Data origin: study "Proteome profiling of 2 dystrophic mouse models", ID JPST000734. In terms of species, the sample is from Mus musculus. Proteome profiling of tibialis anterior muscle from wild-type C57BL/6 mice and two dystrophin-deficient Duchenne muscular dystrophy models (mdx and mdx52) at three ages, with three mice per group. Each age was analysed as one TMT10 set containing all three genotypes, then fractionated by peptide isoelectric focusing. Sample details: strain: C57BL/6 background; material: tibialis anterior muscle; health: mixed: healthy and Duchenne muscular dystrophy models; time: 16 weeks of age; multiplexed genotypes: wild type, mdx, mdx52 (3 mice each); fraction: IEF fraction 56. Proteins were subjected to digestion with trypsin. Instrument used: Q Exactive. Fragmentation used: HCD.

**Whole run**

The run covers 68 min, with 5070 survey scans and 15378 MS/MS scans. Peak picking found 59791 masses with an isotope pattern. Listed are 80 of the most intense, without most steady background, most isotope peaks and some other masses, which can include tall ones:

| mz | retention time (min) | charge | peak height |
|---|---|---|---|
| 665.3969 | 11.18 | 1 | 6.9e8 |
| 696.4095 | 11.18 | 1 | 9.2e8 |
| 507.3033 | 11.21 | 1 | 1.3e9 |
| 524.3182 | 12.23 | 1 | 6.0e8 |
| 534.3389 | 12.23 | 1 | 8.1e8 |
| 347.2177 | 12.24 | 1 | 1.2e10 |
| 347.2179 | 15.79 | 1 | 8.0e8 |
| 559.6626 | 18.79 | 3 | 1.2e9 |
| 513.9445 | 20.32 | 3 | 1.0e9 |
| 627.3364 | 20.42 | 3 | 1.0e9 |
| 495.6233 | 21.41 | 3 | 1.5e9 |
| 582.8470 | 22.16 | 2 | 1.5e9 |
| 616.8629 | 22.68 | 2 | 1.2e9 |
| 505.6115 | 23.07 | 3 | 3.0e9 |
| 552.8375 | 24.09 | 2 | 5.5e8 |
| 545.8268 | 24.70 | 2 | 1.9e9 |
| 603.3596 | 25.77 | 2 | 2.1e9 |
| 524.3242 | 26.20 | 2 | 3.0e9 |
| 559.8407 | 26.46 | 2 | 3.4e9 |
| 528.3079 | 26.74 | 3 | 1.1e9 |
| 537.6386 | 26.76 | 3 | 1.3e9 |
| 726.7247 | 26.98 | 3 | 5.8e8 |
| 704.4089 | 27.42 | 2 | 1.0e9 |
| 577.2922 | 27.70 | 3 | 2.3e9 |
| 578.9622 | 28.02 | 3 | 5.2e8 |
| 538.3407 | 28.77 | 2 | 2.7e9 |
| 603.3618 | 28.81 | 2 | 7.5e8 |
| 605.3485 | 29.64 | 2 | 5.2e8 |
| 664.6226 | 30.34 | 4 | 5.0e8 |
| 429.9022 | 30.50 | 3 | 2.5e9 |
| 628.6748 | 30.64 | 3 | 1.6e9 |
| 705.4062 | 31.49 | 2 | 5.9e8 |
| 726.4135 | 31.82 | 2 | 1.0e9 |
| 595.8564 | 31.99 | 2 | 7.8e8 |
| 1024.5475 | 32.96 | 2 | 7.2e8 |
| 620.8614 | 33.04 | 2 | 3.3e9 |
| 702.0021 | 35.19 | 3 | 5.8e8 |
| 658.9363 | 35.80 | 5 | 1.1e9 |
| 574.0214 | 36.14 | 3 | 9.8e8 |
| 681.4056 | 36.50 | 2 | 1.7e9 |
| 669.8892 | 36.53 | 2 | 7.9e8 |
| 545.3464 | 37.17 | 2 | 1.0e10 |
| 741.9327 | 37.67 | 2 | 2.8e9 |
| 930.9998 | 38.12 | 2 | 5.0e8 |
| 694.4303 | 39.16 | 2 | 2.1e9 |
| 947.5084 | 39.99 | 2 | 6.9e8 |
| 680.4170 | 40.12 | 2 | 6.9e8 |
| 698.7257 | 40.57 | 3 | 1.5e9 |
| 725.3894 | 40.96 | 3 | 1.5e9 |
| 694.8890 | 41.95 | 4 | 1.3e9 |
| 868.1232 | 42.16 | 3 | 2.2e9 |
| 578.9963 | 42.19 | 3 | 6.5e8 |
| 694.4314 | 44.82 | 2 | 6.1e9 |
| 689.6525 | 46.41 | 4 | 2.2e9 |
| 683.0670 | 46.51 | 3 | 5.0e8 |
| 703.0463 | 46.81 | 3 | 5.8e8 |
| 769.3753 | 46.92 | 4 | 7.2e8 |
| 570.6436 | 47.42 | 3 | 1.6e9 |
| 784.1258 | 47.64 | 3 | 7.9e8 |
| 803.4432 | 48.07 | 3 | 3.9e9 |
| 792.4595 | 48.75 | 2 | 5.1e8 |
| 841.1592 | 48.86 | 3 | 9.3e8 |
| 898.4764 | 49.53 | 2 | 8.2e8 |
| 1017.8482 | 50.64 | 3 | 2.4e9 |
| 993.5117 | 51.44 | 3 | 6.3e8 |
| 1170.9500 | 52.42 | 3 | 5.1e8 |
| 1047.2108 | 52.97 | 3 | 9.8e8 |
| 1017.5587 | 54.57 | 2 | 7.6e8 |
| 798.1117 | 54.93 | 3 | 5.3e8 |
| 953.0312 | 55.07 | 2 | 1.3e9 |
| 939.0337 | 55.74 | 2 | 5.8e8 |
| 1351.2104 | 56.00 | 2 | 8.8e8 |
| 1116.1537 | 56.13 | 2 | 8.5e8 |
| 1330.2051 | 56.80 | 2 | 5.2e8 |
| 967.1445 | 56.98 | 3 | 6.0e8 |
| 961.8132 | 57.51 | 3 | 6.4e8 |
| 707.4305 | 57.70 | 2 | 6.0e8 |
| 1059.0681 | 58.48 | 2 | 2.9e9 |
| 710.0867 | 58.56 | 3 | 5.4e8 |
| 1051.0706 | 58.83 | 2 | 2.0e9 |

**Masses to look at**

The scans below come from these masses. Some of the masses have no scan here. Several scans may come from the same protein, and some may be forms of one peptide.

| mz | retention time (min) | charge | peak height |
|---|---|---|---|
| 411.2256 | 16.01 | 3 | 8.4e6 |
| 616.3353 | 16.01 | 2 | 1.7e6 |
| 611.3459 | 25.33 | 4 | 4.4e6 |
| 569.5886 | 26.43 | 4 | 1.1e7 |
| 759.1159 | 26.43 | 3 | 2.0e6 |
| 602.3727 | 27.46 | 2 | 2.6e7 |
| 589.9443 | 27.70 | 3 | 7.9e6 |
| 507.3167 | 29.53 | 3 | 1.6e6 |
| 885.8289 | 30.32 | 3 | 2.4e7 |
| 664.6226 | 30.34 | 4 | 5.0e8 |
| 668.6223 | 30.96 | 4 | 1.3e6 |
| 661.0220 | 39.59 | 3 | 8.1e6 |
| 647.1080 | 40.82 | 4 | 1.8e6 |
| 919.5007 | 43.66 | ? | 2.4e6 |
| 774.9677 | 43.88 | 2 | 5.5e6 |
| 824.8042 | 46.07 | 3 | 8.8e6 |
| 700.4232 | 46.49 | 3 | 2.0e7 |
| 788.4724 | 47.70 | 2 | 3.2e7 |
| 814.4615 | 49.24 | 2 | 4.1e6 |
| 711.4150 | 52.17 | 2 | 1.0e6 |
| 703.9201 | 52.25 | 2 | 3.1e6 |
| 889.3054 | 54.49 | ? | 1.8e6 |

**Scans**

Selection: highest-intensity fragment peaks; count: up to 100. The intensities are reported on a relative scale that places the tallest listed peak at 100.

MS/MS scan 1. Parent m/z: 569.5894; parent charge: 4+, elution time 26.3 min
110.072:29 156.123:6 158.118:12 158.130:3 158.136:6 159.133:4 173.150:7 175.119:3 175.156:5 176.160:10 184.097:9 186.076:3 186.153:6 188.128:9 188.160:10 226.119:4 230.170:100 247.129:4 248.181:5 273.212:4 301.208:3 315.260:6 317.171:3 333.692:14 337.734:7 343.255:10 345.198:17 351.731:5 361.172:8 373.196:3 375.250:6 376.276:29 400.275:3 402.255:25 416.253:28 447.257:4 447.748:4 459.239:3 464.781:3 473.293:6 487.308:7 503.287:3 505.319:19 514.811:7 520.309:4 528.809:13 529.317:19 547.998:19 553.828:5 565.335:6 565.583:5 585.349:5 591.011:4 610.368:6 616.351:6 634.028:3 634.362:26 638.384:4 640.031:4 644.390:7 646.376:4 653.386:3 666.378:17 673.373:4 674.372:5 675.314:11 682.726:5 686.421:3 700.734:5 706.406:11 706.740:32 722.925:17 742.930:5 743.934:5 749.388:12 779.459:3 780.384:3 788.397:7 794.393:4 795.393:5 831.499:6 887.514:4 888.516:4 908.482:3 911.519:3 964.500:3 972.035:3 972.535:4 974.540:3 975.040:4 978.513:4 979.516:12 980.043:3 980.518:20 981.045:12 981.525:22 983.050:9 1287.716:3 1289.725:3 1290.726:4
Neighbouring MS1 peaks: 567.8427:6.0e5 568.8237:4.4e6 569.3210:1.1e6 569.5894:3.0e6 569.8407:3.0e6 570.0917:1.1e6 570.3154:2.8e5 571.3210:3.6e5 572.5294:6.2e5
Top candidate: [TMT6plex]-DK[TMT6plex]EPQLK[TMT6plex]N[Deamidated]EEK[TMT6plex] 99%
Labelled peaks: cleaved tag = 230.170 | b1 = 345.198 | b2++ = 351.731 | y1 = 376.276 | b3++ = 416.253 | b4++ = 464.781 | y2-H2O = 487.308 | y2 = 505.319 | b5++ = 528.809 | b8+++ = 547.998 | y5++ = 553.828 | parent-NH3++++ = 565.335 | parent-NH3++++ iso1 = 565.583 | b6++ = 585.349 | b9+++ = 591.011 | y6++ = 610.368 | y3-H2O = 616.351 | b10+++ = 634.028 | y3 = 634.362 | y10+++ = 644.390 | y8++ = 722.925 | y4 = 749.388 | b3 = 831.499 | b4-NH3 = 911.519

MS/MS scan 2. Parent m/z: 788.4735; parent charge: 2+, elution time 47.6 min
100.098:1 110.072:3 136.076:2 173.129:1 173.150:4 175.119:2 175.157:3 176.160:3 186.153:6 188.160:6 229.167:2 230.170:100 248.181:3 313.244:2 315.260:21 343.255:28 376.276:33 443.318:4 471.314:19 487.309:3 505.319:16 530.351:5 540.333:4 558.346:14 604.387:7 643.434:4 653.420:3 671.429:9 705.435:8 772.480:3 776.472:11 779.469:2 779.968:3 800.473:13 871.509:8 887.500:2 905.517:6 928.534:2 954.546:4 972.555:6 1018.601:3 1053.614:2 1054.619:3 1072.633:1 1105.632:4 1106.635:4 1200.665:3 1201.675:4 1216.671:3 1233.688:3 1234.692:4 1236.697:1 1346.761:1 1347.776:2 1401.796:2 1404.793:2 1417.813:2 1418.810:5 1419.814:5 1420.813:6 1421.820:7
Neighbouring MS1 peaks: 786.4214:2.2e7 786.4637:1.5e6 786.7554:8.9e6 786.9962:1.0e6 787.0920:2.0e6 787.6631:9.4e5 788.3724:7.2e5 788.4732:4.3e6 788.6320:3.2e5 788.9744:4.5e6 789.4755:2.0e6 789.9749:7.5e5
Top candidate: [TMT6plex]-IQSLEATVEK[TMT6plex] 99%
Labelled peaks: cleaved tag = 230.170 | a1 = 315.260 | b1 = 343.255 | y1 = 376.276 | a2 = 443.318 | b2 = 471.314 | y2-H2O = 487.309 | y2 = 505.319 | a3 = 530.351 | b3-H2O = 540.333 | b3 = 558.346 | y3 = 604.387 | a4 = 643.434 | b4-H2O = 653.420 | b4 = 671.429 | y4 = 705.435 | a5 = 772.480 | y5 = 776.472 | parent-H2O++ = 779.469 | parent-H2O++ iso1 = 779.968 | b5 = 800.473 | b6 = 871.509 | y6-H2O = 887.500 | y6 = 905.517 | b7-H2O = 954.546 | b7 = 972.555 | y7 = 1018.601 | b8-H2O = 1053.614 | y8 = 1105.632 | y8 iso1 = 1106.635 | b9 = 1200.665 | b9 iso1 = 1201.675 | y9-NH3 = 1216.671 | y9 = 1233.688 | y9 iso1 = 1234.692

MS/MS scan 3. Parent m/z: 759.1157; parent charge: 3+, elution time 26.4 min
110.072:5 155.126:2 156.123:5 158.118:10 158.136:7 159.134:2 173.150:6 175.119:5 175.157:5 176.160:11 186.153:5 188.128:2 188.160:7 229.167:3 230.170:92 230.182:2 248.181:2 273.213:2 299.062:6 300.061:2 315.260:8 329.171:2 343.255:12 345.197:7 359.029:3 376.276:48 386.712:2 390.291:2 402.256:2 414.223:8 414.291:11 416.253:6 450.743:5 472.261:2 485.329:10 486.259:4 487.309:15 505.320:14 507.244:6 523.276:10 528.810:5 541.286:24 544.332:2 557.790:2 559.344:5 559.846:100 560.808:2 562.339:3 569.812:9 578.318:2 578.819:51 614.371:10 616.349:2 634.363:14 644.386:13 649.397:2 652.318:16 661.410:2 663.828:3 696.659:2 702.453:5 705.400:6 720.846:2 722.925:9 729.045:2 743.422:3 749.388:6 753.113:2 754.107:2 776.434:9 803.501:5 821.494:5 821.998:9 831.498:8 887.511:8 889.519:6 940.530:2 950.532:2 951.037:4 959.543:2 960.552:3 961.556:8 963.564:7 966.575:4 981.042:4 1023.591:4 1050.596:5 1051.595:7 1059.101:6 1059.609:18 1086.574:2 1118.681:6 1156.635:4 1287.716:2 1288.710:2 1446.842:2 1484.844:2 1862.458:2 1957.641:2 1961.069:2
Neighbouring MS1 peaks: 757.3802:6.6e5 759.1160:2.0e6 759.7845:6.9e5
Same neutral mass as scan 1, at another charge and at about the same time. Recurring here: scan 1's b3++, b5++, y1, y2, y3, y4, y8++ and y10+++.
Top candidate: [TMT6plex]-DK[TMT6plex]EPQLK[TMT6plex]N[Deamidated]EEK[TMT6plex] 99%
Labelled peaks: cleaved tag = 230.170 | b1 = 345.197 | y1 = 376.276 | b3++ = 416.253 | y2-H2O = 487.309 | y2 = 505.320 | b5++ = 528.810 | y3-H2O = 616.349 | y3 = 634.363 | y10+++ = 644.386 | b2 = 702.453 | y8++ = 722.925 | y4 = 749.388 | parent-H2O+++ = 753.113 | a3 = 803.501 | b8++ = 821.494 | b8++ iso1 = 821.998 | b3 = 831.498 | b10++ = 950.532

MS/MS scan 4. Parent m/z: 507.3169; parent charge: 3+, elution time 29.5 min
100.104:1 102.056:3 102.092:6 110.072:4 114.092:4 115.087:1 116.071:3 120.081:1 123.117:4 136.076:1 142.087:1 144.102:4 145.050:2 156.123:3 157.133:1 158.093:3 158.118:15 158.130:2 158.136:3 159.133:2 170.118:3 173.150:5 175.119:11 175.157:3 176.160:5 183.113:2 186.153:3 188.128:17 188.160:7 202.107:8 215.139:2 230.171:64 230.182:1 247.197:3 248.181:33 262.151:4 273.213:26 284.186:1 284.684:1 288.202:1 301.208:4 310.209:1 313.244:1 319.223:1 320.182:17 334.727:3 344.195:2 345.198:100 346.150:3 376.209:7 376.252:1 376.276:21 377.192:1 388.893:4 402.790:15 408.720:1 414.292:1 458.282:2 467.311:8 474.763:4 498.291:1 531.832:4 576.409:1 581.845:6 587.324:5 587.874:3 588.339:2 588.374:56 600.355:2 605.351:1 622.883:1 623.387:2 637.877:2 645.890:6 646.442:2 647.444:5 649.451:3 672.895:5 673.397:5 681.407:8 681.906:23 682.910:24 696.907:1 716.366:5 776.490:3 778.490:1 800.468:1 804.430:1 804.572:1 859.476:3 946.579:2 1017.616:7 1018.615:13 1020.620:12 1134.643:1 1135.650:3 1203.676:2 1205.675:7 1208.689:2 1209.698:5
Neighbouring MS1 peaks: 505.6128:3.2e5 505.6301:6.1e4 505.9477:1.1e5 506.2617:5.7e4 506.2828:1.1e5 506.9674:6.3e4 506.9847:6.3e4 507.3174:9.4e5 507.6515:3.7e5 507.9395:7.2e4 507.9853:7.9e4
Top candidate: [TMT6plex]-N[Deamidated]LEEAK[TMT6plex]K[TMT6plex] 95%
Labelled peaks: imm(E) = 102.056 | cleaved tag = 230.171 | b1 = 345.198 | y1 = 376.276 | y3++ = 402.790 | b2 = 458.282 | y4++ = 467.311 | y5++ = 531.832 | b3 = 587.324 | y6++ = 588.374 | b4 = 716.366 | y3 = 804.572

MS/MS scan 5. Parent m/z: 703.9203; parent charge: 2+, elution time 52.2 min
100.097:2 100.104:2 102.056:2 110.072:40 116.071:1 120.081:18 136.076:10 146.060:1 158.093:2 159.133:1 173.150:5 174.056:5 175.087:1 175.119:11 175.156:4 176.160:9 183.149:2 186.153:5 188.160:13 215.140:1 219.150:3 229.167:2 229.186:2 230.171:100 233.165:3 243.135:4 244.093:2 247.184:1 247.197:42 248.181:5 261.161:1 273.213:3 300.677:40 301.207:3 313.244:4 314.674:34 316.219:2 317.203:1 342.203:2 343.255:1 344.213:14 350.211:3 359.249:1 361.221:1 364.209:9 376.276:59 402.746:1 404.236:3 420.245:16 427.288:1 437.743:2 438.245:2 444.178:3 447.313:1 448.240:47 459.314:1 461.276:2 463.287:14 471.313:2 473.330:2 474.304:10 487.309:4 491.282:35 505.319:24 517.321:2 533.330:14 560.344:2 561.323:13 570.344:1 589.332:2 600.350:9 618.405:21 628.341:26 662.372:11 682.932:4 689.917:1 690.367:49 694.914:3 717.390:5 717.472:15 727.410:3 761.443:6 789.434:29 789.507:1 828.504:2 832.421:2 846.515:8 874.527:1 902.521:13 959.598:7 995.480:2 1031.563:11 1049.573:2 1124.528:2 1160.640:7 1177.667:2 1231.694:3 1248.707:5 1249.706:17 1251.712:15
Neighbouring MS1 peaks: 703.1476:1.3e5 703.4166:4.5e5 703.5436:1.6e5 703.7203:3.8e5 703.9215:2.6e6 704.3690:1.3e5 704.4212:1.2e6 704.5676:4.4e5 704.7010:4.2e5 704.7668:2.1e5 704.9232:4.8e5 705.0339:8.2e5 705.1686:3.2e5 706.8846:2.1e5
Top candidate: [TMT6plex]-W[Dioxidation]LEVLEK[TMT6plex] 90%
Labelled peaks: imm(E) = 102.056 | cleaved tag = 230.171 | int LEV = 342.203 | y1-NH3 = 359.249 | y1 = 376.276 | a1 = 420.245 | b1 = 448.240 | y2-H2O = 487.309 | y2 = 505.319 | a2 = 533.330 | b2 = 561.323 | y3 = 618.405 | a3 = 662.372 | b3 = 690.367 | parent-H2O++ = 694.914 | y4 = 717.472 | a4 = 761.443 | b4 = 789.434 | y5-H2O = 828.504 | y5 = 846.515 | a5 = 874.527 | b5 = 902.521 | y6 = 959.598 | b6 = 1031.563

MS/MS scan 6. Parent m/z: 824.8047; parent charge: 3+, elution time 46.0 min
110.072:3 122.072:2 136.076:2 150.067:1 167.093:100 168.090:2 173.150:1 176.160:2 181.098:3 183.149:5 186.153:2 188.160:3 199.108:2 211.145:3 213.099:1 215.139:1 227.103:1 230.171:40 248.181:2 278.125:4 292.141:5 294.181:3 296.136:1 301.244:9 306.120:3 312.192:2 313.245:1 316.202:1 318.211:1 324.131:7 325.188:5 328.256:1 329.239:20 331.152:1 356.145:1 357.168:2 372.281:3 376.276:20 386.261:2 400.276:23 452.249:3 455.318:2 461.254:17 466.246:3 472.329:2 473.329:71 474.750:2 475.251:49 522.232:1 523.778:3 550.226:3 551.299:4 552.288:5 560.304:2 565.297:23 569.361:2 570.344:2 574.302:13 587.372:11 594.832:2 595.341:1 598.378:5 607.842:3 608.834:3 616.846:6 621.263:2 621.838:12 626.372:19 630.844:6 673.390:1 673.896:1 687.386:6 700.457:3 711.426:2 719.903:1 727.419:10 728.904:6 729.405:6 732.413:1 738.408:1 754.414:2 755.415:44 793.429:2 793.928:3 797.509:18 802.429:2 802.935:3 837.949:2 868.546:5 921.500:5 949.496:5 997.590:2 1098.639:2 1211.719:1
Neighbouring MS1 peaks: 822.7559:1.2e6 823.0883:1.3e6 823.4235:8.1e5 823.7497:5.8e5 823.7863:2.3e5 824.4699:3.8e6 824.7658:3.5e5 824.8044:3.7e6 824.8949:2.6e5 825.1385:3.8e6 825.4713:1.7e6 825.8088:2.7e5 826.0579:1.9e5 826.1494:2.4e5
Top candidate: no reliable match

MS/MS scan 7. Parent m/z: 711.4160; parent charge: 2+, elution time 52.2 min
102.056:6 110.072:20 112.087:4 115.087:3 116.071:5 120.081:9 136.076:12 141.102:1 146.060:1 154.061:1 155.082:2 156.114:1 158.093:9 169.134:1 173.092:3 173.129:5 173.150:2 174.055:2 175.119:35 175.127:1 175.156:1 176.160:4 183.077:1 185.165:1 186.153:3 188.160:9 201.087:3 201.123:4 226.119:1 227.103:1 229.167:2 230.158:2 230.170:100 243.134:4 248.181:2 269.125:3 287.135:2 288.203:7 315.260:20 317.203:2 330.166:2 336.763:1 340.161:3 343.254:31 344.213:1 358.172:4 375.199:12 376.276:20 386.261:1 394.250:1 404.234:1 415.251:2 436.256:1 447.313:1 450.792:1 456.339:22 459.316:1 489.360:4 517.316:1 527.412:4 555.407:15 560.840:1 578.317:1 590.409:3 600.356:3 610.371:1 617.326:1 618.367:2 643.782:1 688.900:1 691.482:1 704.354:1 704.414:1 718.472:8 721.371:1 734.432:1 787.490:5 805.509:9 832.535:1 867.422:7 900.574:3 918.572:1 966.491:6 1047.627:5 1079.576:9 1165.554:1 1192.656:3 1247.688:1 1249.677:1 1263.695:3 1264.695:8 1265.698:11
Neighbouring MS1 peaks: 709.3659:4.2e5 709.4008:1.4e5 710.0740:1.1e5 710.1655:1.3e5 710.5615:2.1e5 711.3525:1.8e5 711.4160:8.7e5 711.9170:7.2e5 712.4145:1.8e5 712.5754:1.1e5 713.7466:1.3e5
Top candidate: [TMT6plex]-ILVYSLEAER 99%
Labelled peaks: imm(E) = 102.056 | imm(R-NH3) = 112.087 | imm(Y) = 136.076 | y1-NH3 = 158.093 | int EA-CO = 173.092 | int SL-CO = 173.129 | y1 = 175.119 | int EA-H2O = 183.077 | int EA = 201.087 | int SL = 201.123 | cleaved tag = 230.170 | int LE = 243.134 | y2-NH3 = 287.135 | a1 = 315.260 | int SLE = 330.166 | b1 = 343.254 | y3-NH3 = 358.172 | y3 = 375.199 | b2 = 456.339 | a3 = 527.412 | b3 = 555.407 | y5 = 617.326 | y6 = 704.354 | b4 = 718.472 | b5-H2O = 787.490 | b5 = 805.509 | y7 = 867.422 | b6-H2O = 900.574 | y8 = 966.491 | b7 = 1047.627 | y9 = 1079.576

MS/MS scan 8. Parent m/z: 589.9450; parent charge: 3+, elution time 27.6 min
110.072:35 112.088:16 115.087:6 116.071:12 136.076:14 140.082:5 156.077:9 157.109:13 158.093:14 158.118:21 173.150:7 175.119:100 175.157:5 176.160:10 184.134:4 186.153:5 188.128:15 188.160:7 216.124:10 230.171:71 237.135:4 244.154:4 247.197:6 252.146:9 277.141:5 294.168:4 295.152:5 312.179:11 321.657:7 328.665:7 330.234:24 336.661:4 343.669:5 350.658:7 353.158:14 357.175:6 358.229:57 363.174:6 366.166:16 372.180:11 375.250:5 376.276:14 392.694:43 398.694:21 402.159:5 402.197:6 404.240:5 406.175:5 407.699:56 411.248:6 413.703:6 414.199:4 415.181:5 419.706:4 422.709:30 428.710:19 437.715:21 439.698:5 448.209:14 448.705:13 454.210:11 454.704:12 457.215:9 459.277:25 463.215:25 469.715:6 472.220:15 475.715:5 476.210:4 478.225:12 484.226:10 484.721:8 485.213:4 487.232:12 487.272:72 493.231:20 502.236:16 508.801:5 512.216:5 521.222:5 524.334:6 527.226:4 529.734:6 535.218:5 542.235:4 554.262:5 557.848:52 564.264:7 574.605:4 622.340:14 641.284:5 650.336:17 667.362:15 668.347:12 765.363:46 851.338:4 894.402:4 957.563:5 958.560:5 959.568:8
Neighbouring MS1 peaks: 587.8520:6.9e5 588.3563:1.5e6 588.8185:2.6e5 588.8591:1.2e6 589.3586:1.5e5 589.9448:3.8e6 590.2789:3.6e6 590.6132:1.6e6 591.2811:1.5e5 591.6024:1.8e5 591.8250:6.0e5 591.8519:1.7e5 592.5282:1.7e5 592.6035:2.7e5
Top candidate: no reliable match

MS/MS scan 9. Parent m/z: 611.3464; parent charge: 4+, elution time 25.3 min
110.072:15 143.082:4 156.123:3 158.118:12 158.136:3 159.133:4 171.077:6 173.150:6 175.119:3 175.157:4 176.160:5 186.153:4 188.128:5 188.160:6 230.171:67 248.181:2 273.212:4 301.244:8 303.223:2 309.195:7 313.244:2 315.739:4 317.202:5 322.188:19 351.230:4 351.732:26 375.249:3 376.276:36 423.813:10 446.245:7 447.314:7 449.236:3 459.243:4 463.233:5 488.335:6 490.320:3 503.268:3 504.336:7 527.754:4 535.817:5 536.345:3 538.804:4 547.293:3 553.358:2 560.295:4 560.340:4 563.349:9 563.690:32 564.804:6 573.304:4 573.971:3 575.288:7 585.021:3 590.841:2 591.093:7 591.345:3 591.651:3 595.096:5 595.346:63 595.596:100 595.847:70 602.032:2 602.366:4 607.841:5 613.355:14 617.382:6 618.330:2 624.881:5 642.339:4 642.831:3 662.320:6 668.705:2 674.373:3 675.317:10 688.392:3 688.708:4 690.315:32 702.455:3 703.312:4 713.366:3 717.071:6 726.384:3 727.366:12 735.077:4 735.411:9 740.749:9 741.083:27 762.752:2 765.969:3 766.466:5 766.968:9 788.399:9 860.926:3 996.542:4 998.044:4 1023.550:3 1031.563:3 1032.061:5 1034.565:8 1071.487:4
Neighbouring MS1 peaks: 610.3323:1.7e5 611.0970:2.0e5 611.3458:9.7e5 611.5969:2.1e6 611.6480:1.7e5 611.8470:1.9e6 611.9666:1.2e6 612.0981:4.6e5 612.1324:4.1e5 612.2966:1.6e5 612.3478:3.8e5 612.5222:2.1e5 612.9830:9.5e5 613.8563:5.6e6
Top candidate: unassigned

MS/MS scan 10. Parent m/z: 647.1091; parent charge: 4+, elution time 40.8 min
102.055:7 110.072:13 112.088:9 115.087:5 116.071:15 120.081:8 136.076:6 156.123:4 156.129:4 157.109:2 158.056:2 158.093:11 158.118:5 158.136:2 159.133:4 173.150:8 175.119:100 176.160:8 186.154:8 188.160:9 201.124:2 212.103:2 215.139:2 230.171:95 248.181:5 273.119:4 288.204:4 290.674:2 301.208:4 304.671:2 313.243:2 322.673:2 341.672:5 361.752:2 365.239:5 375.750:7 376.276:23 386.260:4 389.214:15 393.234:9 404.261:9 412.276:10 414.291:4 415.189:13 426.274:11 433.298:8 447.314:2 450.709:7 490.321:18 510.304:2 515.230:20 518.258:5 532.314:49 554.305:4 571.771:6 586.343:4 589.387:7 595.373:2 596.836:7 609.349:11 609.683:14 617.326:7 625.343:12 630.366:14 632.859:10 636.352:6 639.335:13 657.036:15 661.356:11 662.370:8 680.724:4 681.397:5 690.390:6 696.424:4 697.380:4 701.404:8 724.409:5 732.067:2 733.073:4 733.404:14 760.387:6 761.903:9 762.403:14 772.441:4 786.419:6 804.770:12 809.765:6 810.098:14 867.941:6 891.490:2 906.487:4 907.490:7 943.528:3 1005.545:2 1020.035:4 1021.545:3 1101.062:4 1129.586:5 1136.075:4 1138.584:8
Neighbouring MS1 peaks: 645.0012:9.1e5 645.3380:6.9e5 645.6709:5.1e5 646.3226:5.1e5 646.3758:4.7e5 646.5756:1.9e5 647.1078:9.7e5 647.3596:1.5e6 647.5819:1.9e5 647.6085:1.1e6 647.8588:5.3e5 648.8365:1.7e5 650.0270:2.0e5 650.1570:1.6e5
Top candidate: [TMT6plex]-YK[TMT6plex]TPDEEFK[TMT6plex]E[Methyl]VEVDR 90%
Labelled peaks: imm(E) = 102.055 | imm(R-NH3) = 112.088 | imm(F) = 120.081 | imm(Y) = 136.076 | y1-H2O = 157.109 | y1-NH3 = 158.093 | y1 = 175.119 | cleaved tag = 230.171 | y2-NH3 = 273.119 | a1 = 365.239 | b2++ = 375.750 | y3 = 389.214 | b1 = 393.234 | b3++ = 426.274 | y4 = 518.258 | b5++ = 532.314 | b6++ = 596.836 | b9+++ = 609.349 | b9+++ iso1 = 609.683 | y5 = 617.326 | y8++ = 632.859 | b10+++ = 657.036 | b7++ = 661.356 | y9++ = 697.380 | b12+++ = 733.073 | y6 = 760.387 | y10++ = 761.903 | y10++ iso1 = 762.403 | y12++ = 867.941

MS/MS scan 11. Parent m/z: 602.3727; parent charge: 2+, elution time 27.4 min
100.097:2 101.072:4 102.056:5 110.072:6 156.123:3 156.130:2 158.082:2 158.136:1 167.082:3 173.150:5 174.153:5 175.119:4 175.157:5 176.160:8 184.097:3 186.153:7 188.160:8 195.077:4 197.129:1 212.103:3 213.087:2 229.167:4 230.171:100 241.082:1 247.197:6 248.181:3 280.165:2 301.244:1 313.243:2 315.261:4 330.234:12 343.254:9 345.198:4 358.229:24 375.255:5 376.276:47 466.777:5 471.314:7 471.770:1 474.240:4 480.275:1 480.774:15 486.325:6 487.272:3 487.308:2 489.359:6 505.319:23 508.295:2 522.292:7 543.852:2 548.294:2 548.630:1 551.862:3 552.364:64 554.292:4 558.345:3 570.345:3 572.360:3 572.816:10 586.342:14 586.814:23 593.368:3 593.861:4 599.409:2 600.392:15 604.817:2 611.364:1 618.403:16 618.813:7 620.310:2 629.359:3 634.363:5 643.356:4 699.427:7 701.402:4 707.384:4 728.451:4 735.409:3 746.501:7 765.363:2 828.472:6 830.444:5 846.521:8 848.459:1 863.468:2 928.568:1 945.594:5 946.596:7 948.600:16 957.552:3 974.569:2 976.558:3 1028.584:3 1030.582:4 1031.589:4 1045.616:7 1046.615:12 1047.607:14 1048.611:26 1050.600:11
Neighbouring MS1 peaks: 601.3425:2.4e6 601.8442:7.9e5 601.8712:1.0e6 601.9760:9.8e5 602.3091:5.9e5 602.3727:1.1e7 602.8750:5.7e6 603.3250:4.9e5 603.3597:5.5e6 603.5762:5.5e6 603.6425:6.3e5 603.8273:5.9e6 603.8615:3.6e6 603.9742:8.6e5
Top candidate: [TMT6plex]-DGLALEK[TMT6plex] 75% or something else 25%
Labelled peaks: imm(E) = 102.056 | cleaved tag = 230.171 | b1 = 345.198 | y1 = 376.276 | a3 = 487.308 | y2 = 505.319 | a4 = 558.345 | b4 = 586.342 | parent-H2O++ = 593.368 | parent-NH3++ = 593.861 | y3-H2O = 600.392 | y3 = 618.403 | b5 = 699.427 | b6 = 828.472

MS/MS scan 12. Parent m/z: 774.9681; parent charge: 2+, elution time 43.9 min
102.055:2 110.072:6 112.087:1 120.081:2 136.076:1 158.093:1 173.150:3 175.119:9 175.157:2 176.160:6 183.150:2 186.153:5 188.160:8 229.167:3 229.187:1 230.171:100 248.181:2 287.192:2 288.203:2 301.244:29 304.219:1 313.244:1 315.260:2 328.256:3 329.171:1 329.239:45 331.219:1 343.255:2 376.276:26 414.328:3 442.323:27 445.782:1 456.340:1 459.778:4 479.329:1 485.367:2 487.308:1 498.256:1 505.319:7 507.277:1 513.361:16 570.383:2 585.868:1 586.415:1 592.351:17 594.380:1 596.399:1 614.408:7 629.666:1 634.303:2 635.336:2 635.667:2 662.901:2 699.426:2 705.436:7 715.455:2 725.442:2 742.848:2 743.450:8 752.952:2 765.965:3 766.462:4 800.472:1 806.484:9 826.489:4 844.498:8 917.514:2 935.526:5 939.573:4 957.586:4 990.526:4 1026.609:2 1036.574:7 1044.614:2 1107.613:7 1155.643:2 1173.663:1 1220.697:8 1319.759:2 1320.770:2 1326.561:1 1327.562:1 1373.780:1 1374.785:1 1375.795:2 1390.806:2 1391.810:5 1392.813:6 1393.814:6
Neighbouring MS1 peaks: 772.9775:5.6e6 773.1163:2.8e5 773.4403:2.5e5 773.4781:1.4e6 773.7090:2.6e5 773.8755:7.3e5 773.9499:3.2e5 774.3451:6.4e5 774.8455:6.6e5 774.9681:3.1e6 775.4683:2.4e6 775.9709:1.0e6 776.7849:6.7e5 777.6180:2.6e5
Top candidate: [TMT6plex]-VLATETLSEK[TMT6plex] 99%
Labelled peaks: imm(E) = 102.055 | cleaved tag = 230.171 | a1 = 301.244 | b1 = 329.239 | y1 = 376.276 | a2 = 414.328 | b2 = 442.323 | a3 = 485.367 | y2-H2O = 487.308 | y2 = 505.319 | b3 = 513.361 | a4 = 586.415 | y3 = 592.351 | b4-H2O = 596.399 | b4 = 614.408 | y4 = 705.436 | a5 = 715.455 | b5-H2O = 725.442 | b5 = 743.450 | parent-H2O++ = 765.965 | parent-H2O++ iso1 = 766.462 | y5 = 806.484 | b6-H2O = 826.489 | b6 = 844.498 | y6-H2O = 917.514 | y6 = 935.526 | b7-H2O = 939.573 | b7 = 957.586 | b8-H2O = 1026.609 | y7 = 1036.574 | b8 = 1044.614 | y8 = 1107.613 | b9-H2O = 1155.643 | b9 = 1173.663 | y9 = 1220.697

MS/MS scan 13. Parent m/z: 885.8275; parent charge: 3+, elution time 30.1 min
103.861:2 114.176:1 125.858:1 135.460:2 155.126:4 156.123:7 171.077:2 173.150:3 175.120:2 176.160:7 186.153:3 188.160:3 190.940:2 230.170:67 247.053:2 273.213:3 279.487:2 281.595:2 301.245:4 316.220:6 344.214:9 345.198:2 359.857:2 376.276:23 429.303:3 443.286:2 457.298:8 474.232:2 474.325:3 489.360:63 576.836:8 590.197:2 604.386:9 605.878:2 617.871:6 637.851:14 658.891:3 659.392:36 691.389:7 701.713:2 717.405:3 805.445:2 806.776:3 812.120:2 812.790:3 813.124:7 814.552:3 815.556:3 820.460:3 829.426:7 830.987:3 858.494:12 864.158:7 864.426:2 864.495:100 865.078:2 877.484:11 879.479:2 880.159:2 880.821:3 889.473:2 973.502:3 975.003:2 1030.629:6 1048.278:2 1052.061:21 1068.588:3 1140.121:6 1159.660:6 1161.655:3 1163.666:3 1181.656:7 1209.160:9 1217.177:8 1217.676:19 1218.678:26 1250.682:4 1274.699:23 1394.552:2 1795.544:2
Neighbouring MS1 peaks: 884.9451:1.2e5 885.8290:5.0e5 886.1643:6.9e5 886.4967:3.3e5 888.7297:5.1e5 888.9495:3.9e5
Top candidate: [TMT6plex]-NLK[TMT6plex]SEEDM[Oxidation]K[TMT6plex]GSEDLK[TMT6plex] 99%
Labelled peaks: cleaved tag = 230.170 | a1 = 316.220 | b1 = 344.214 | y1 = 376.276 | a2 = 429.303 | b2 = 457.298 | y2 = 489.360 | y3 = 604.386 | y7++ = 617.871 | b7++ = 637.851 | y8-CH4SO++ = 659.392 | y8++ = 691.389 | b3 = 814.552 | y5 = 820.460 | parent-CH4SO+++ = 864.495 | y6 = 877.484 | parent-NH3+++ = 880.159 | b5 = 1030.629 | b6 = 1159.660 | b7 = 1274.699

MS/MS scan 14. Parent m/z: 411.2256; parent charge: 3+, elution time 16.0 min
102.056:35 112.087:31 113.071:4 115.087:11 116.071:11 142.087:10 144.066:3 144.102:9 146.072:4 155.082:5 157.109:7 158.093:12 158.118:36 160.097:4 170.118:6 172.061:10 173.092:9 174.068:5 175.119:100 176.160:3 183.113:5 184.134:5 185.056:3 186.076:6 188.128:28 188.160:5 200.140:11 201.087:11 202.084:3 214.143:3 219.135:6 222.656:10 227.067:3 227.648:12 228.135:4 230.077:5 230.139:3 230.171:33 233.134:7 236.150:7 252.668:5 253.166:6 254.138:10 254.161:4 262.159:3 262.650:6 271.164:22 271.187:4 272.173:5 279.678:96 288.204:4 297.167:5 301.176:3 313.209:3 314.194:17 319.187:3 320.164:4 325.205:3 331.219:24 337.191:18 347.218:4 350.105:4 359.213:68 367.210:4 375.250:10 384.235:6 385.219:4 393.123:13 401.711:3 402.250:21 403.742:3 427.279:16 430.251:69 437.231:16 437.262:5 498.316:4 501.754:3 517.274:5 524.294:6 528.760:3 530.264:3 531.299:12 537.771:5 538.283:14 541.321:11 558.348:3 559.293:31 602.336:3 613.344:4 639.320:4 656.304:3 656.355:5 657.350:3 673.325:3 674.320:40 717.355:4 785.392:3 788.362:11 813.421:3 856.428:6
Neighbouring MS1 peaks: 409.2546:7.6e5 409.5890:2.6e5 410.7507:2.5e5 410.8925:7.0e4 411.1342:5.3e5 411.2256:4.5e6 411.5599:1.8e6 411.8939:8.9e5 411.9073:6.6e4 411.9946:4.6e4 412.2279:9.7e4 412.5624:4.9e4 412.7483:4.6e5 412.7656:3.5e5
Top candidate: [TMT6plex]-EAEDNLRR 99%
Labelled peaks: imm(E) = 102.056 | imm(R-NH3) = 112.087 | y1-H2O = 157.109 | y1-NH3 = 158.093 | int AE-CO = 173.092 | y1 = 175.119 | int NL-CO = 200.140 | int AE = 201.087 | int DN-CO = 202.084 | y3-NH3++ = 214.143 | y3++ = 222.656 | int NL = 228.135 | int DN = 230.077 | cleaved tag = 230.171 | y4-NH3++ = 271.164 | y4++ = 279.678 | y2-H2O = 313.209 | y2-NH3 = 314.194 | y2 = 331.219 | y5++ = 337.191 | b1 = 359.213 | int NLR = 384.235 | y6++ = 401.711 | y3-NH3 = 427.279 | b2 = 430.251 | y7++ = 437.231 | a3 = 531.299 | y4-NH3 = 541.321 | y4 = 558.348 | b3 = 559.293 | b4-H2O = 656.304 | y5-NH3 = 656.355 | b4 = 674.320 | y6-NH3 = 785.392 | b5 = 788.362 | y7-NH3 = 856.428

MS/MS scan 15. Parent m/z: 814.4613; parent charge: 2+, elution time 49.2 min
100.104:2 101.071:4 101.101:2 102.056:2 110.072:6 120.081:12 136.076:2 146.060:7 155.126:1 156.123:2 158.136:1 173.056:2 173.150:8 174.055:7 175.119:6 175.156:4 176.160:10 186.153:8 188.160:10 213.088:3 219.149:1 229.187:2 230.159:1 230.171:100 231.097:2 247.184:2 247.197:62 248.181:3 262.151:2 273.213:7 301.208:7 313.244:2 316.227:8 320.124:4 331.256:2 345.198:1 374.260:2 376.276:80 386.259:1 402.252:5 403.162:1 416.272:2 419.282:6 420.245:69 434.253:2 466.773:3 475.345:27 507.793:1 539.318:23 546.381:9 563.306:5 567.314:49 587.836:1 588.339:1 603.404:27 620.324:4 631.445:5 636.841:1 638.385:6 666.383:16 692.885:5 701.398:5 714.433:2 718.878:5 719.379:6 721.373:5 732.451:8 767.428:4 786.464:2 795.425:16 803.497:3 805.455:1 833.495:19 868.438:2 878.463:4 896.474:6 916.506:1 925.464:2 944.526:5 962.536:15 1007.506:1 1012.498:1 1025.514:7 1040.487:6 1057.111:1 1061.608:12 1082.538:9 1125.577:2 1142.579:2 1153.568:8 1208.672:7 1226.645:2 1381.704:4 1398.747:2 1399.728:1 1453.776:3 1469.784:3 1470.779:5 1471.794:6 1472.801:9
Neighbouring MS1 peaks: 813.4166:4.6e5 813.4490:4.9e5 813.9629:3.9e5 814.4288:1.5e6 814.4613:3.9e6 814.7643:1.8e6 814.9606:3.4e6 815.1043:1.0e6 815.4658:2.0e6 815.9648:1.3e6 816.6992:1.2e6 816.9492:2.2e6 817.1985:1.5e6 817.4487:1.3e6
Top candidate: [TMT6plex]-W[Trp->Kynurenin]FVETEGAVK[TMT6plex] 90%
Labelled peaks: imm(E) = 102.056 | imm(F) = 120.081 | int ET-H2O = 213.088 | cleaved tag = 230.171 | int ET = 231.097 | y1 = 376.276 | b1 = 420.245 | y2 = 475.345 | a2 = 539.318 | y3 = 546.381 | b2 = 567.314 | y4 = 603.404 | a3 = 638.385 | b3 = 666.383 | y5-H2O = 714.433 | y5 = 732.451 | a4 = 767.428 | b4 = 795.425 | parent-H2O++ = 805.455 | y6 = 833.495 | b5-H2O = 878.463 | b5 = 896.474 | y7-H2O = 944.526 | y7 = 962.536 | b6-H2O = 1007.506 | b6 = 1025.514 | y8 = 1061.608 | b7 = 1082.538 | a8 = 1125.577 | b8 = 1153.568 | y9 = 1208.672

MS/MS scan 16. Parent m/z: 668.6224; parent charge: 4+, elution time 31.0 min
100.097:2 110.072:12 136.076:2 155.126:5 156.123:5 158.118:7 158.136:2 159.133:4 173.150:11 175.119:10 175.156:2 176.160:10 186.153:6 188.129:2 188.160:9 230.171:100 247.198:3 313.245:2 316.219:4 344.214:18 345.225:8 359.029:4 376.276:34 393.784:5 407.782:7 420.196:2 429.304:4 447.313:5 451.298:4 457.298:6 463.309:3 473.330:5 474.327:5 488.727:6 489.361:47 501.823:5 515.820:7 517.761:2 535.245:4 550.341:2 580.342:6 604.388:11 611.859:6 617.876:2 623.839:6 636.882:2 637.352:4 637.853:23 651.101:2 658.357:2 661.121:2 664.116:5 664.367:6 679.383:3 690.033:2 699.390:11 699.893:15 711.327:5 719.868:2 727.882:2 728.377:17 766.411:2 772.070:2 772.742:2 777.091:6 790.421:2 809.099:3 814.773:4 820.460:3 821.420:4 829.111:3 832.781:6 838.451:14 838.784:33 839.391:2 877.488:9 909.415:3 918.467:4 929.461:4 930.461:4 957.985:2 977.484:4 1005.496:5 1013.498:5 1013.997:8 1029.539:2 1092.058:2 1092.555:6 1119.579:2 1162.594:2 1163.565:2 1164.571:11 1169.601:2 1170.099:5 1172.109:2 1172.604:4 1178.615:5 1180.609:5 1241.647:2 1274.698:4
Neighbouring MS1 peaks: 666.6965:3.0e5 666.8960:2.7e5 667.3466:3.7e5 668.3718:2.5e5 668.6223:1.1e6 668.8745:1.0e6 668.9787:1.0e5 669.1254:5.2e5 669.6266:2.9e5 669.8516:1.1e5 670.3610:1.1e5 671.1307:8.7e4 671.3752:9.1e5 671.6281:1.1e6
Compared with scan 13, the neutral mass is about 16.00 Da heavier. Shared peaks include that scan's b7, b7++, y1, y2, y3, y5, y6 and y7++. Moved by the same mass, divided by the ion's charge: that scan's y8++ to 699.390.
Top candidate: [TMT6plex]-NLK[TMT6plex]SEEDM[Dioxidation]K[TMT6plex]GSEDLK[TMT6plex] 90%
Labelled peaks: cleaved tag = 230.171 | a1 = 316.219 | b1 = 344.214 | y1 = 376.276 | b3++ = 407.782 | a2 = 429.304 | b4++ = 451.298 | b2 = 457.298 | y2 = 489.361 | b5++ = 515.820 | b6++ = 580.342 | y3 = 604.388 | y7++ = 617.876 | b7++ = 637.853 | parent-H2O++++ = 664.116 | parent-NH3++++ = 664.367 | b12+++ = 690.033 | y8++ = 699.390 | y8++ iso1 = 699.893 | b13+++ = 728.377 | y5 = 820.460 | y10++ = 821.420 | y6 = 877.488 | y12++ = 929.461 | b13++ = 1092.058 | b7 = 1274.698

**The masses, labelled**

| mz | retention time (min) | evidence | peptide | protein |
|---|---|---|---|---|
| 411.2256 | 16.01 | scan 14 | [TMT6plex]-EAEDNLRR | Nars1 |
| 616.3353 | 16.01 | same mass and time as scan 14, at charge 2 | [TMT6plex]-EAEDNLRR | Nars1 |
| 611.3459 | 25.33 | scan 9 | no label | - |
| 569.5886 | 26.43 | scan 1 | [TMT6plex]-DK[TMT6plex]EPQLK[TMT6plex]N[Deamidated]EEK[TMT6plex] | Trdn |
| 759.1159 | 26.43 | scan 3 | [TMT6plex]-DK[TMT6plex]EPQLK[TMT6plex]N[Deamidated]EEK[TMT6plex] | Trdn |
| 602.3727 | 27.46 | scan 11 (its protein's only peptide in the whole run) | [TMT6plex]-DGLALEK[TMT6plex] (uncertain) | Rsrc2, if the peptide is right (rests on one peptide) |
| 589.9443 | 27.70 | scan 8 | no label | - |
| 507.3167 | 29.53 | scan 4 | [TMT6plex]-N[Deamidated]LEEAK[TMT6plex]K[TMT6plex] | Nars1 |
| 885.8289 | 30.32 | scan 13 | [TMT6plex]-NLK[TMT6plex]SEEDM[Oxidation]K[TMT6plex]GSEDLK[TMT6plex] | Mb |
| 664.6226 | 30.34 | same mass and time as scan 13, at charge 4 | [TMT6plex]-NLK[TMT6plex]SEEDM[Oxidation]K[TMT6plex]GSEDLK[TMT6plex] | Mb |
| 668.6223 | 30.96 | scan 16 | [TMT6plex]-NLK[TMT6plex]SEEDM[Dioxidation]K[TMT6plex]GSEDLK[TMT6plex] | Mb |
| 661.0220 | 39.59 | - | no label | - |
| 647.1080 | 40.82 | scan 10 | [TMT6plex]-YK[TMT6plex]TPDEEFK[TMT6plex]E[Methyl]VEVDR | Col12a1 |
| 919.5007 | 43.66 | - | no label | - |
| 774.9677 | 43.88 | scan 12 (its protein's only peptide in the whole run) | [TMT6plex]-VLATETLSEK[TMT6plex] | Rlig1 (rests on one peptide) |
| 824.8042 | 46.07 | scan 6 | no label | - |
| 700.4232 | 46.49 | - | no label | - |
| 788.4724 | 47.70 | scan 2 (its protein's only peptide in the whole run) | [TMT6plex]-IQSLEATVEK[TMT6plex] | Tbc1d1 (rests on one peptide) |
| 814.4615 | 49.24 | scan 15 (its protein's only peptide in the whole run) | [TMT6plex]-W[Trp->Kynurenin]FVETEGAVK[TMT6plex] | Acacb (rests on one peptide) |
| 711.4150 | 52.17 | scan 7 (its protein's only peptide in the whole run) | [TMT6plex]-ILVYSLEAER | Fbxw8 (rests on one peptide) |
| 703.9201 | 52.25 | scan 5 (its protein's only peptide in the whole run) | [TMT6plex]-W[Dioxidation]LEVLEK[TMT6plex] | Gopc (rests on one peptide) |
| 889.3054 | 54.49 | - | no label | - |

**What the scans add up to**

- Scans 4 and 14: 2 peptides of Asparagine--tRNA ligase, cytoplasmic (Nars1, Q8BP47). These scans cover residues 95-102 and 105-111 of its 559 residues.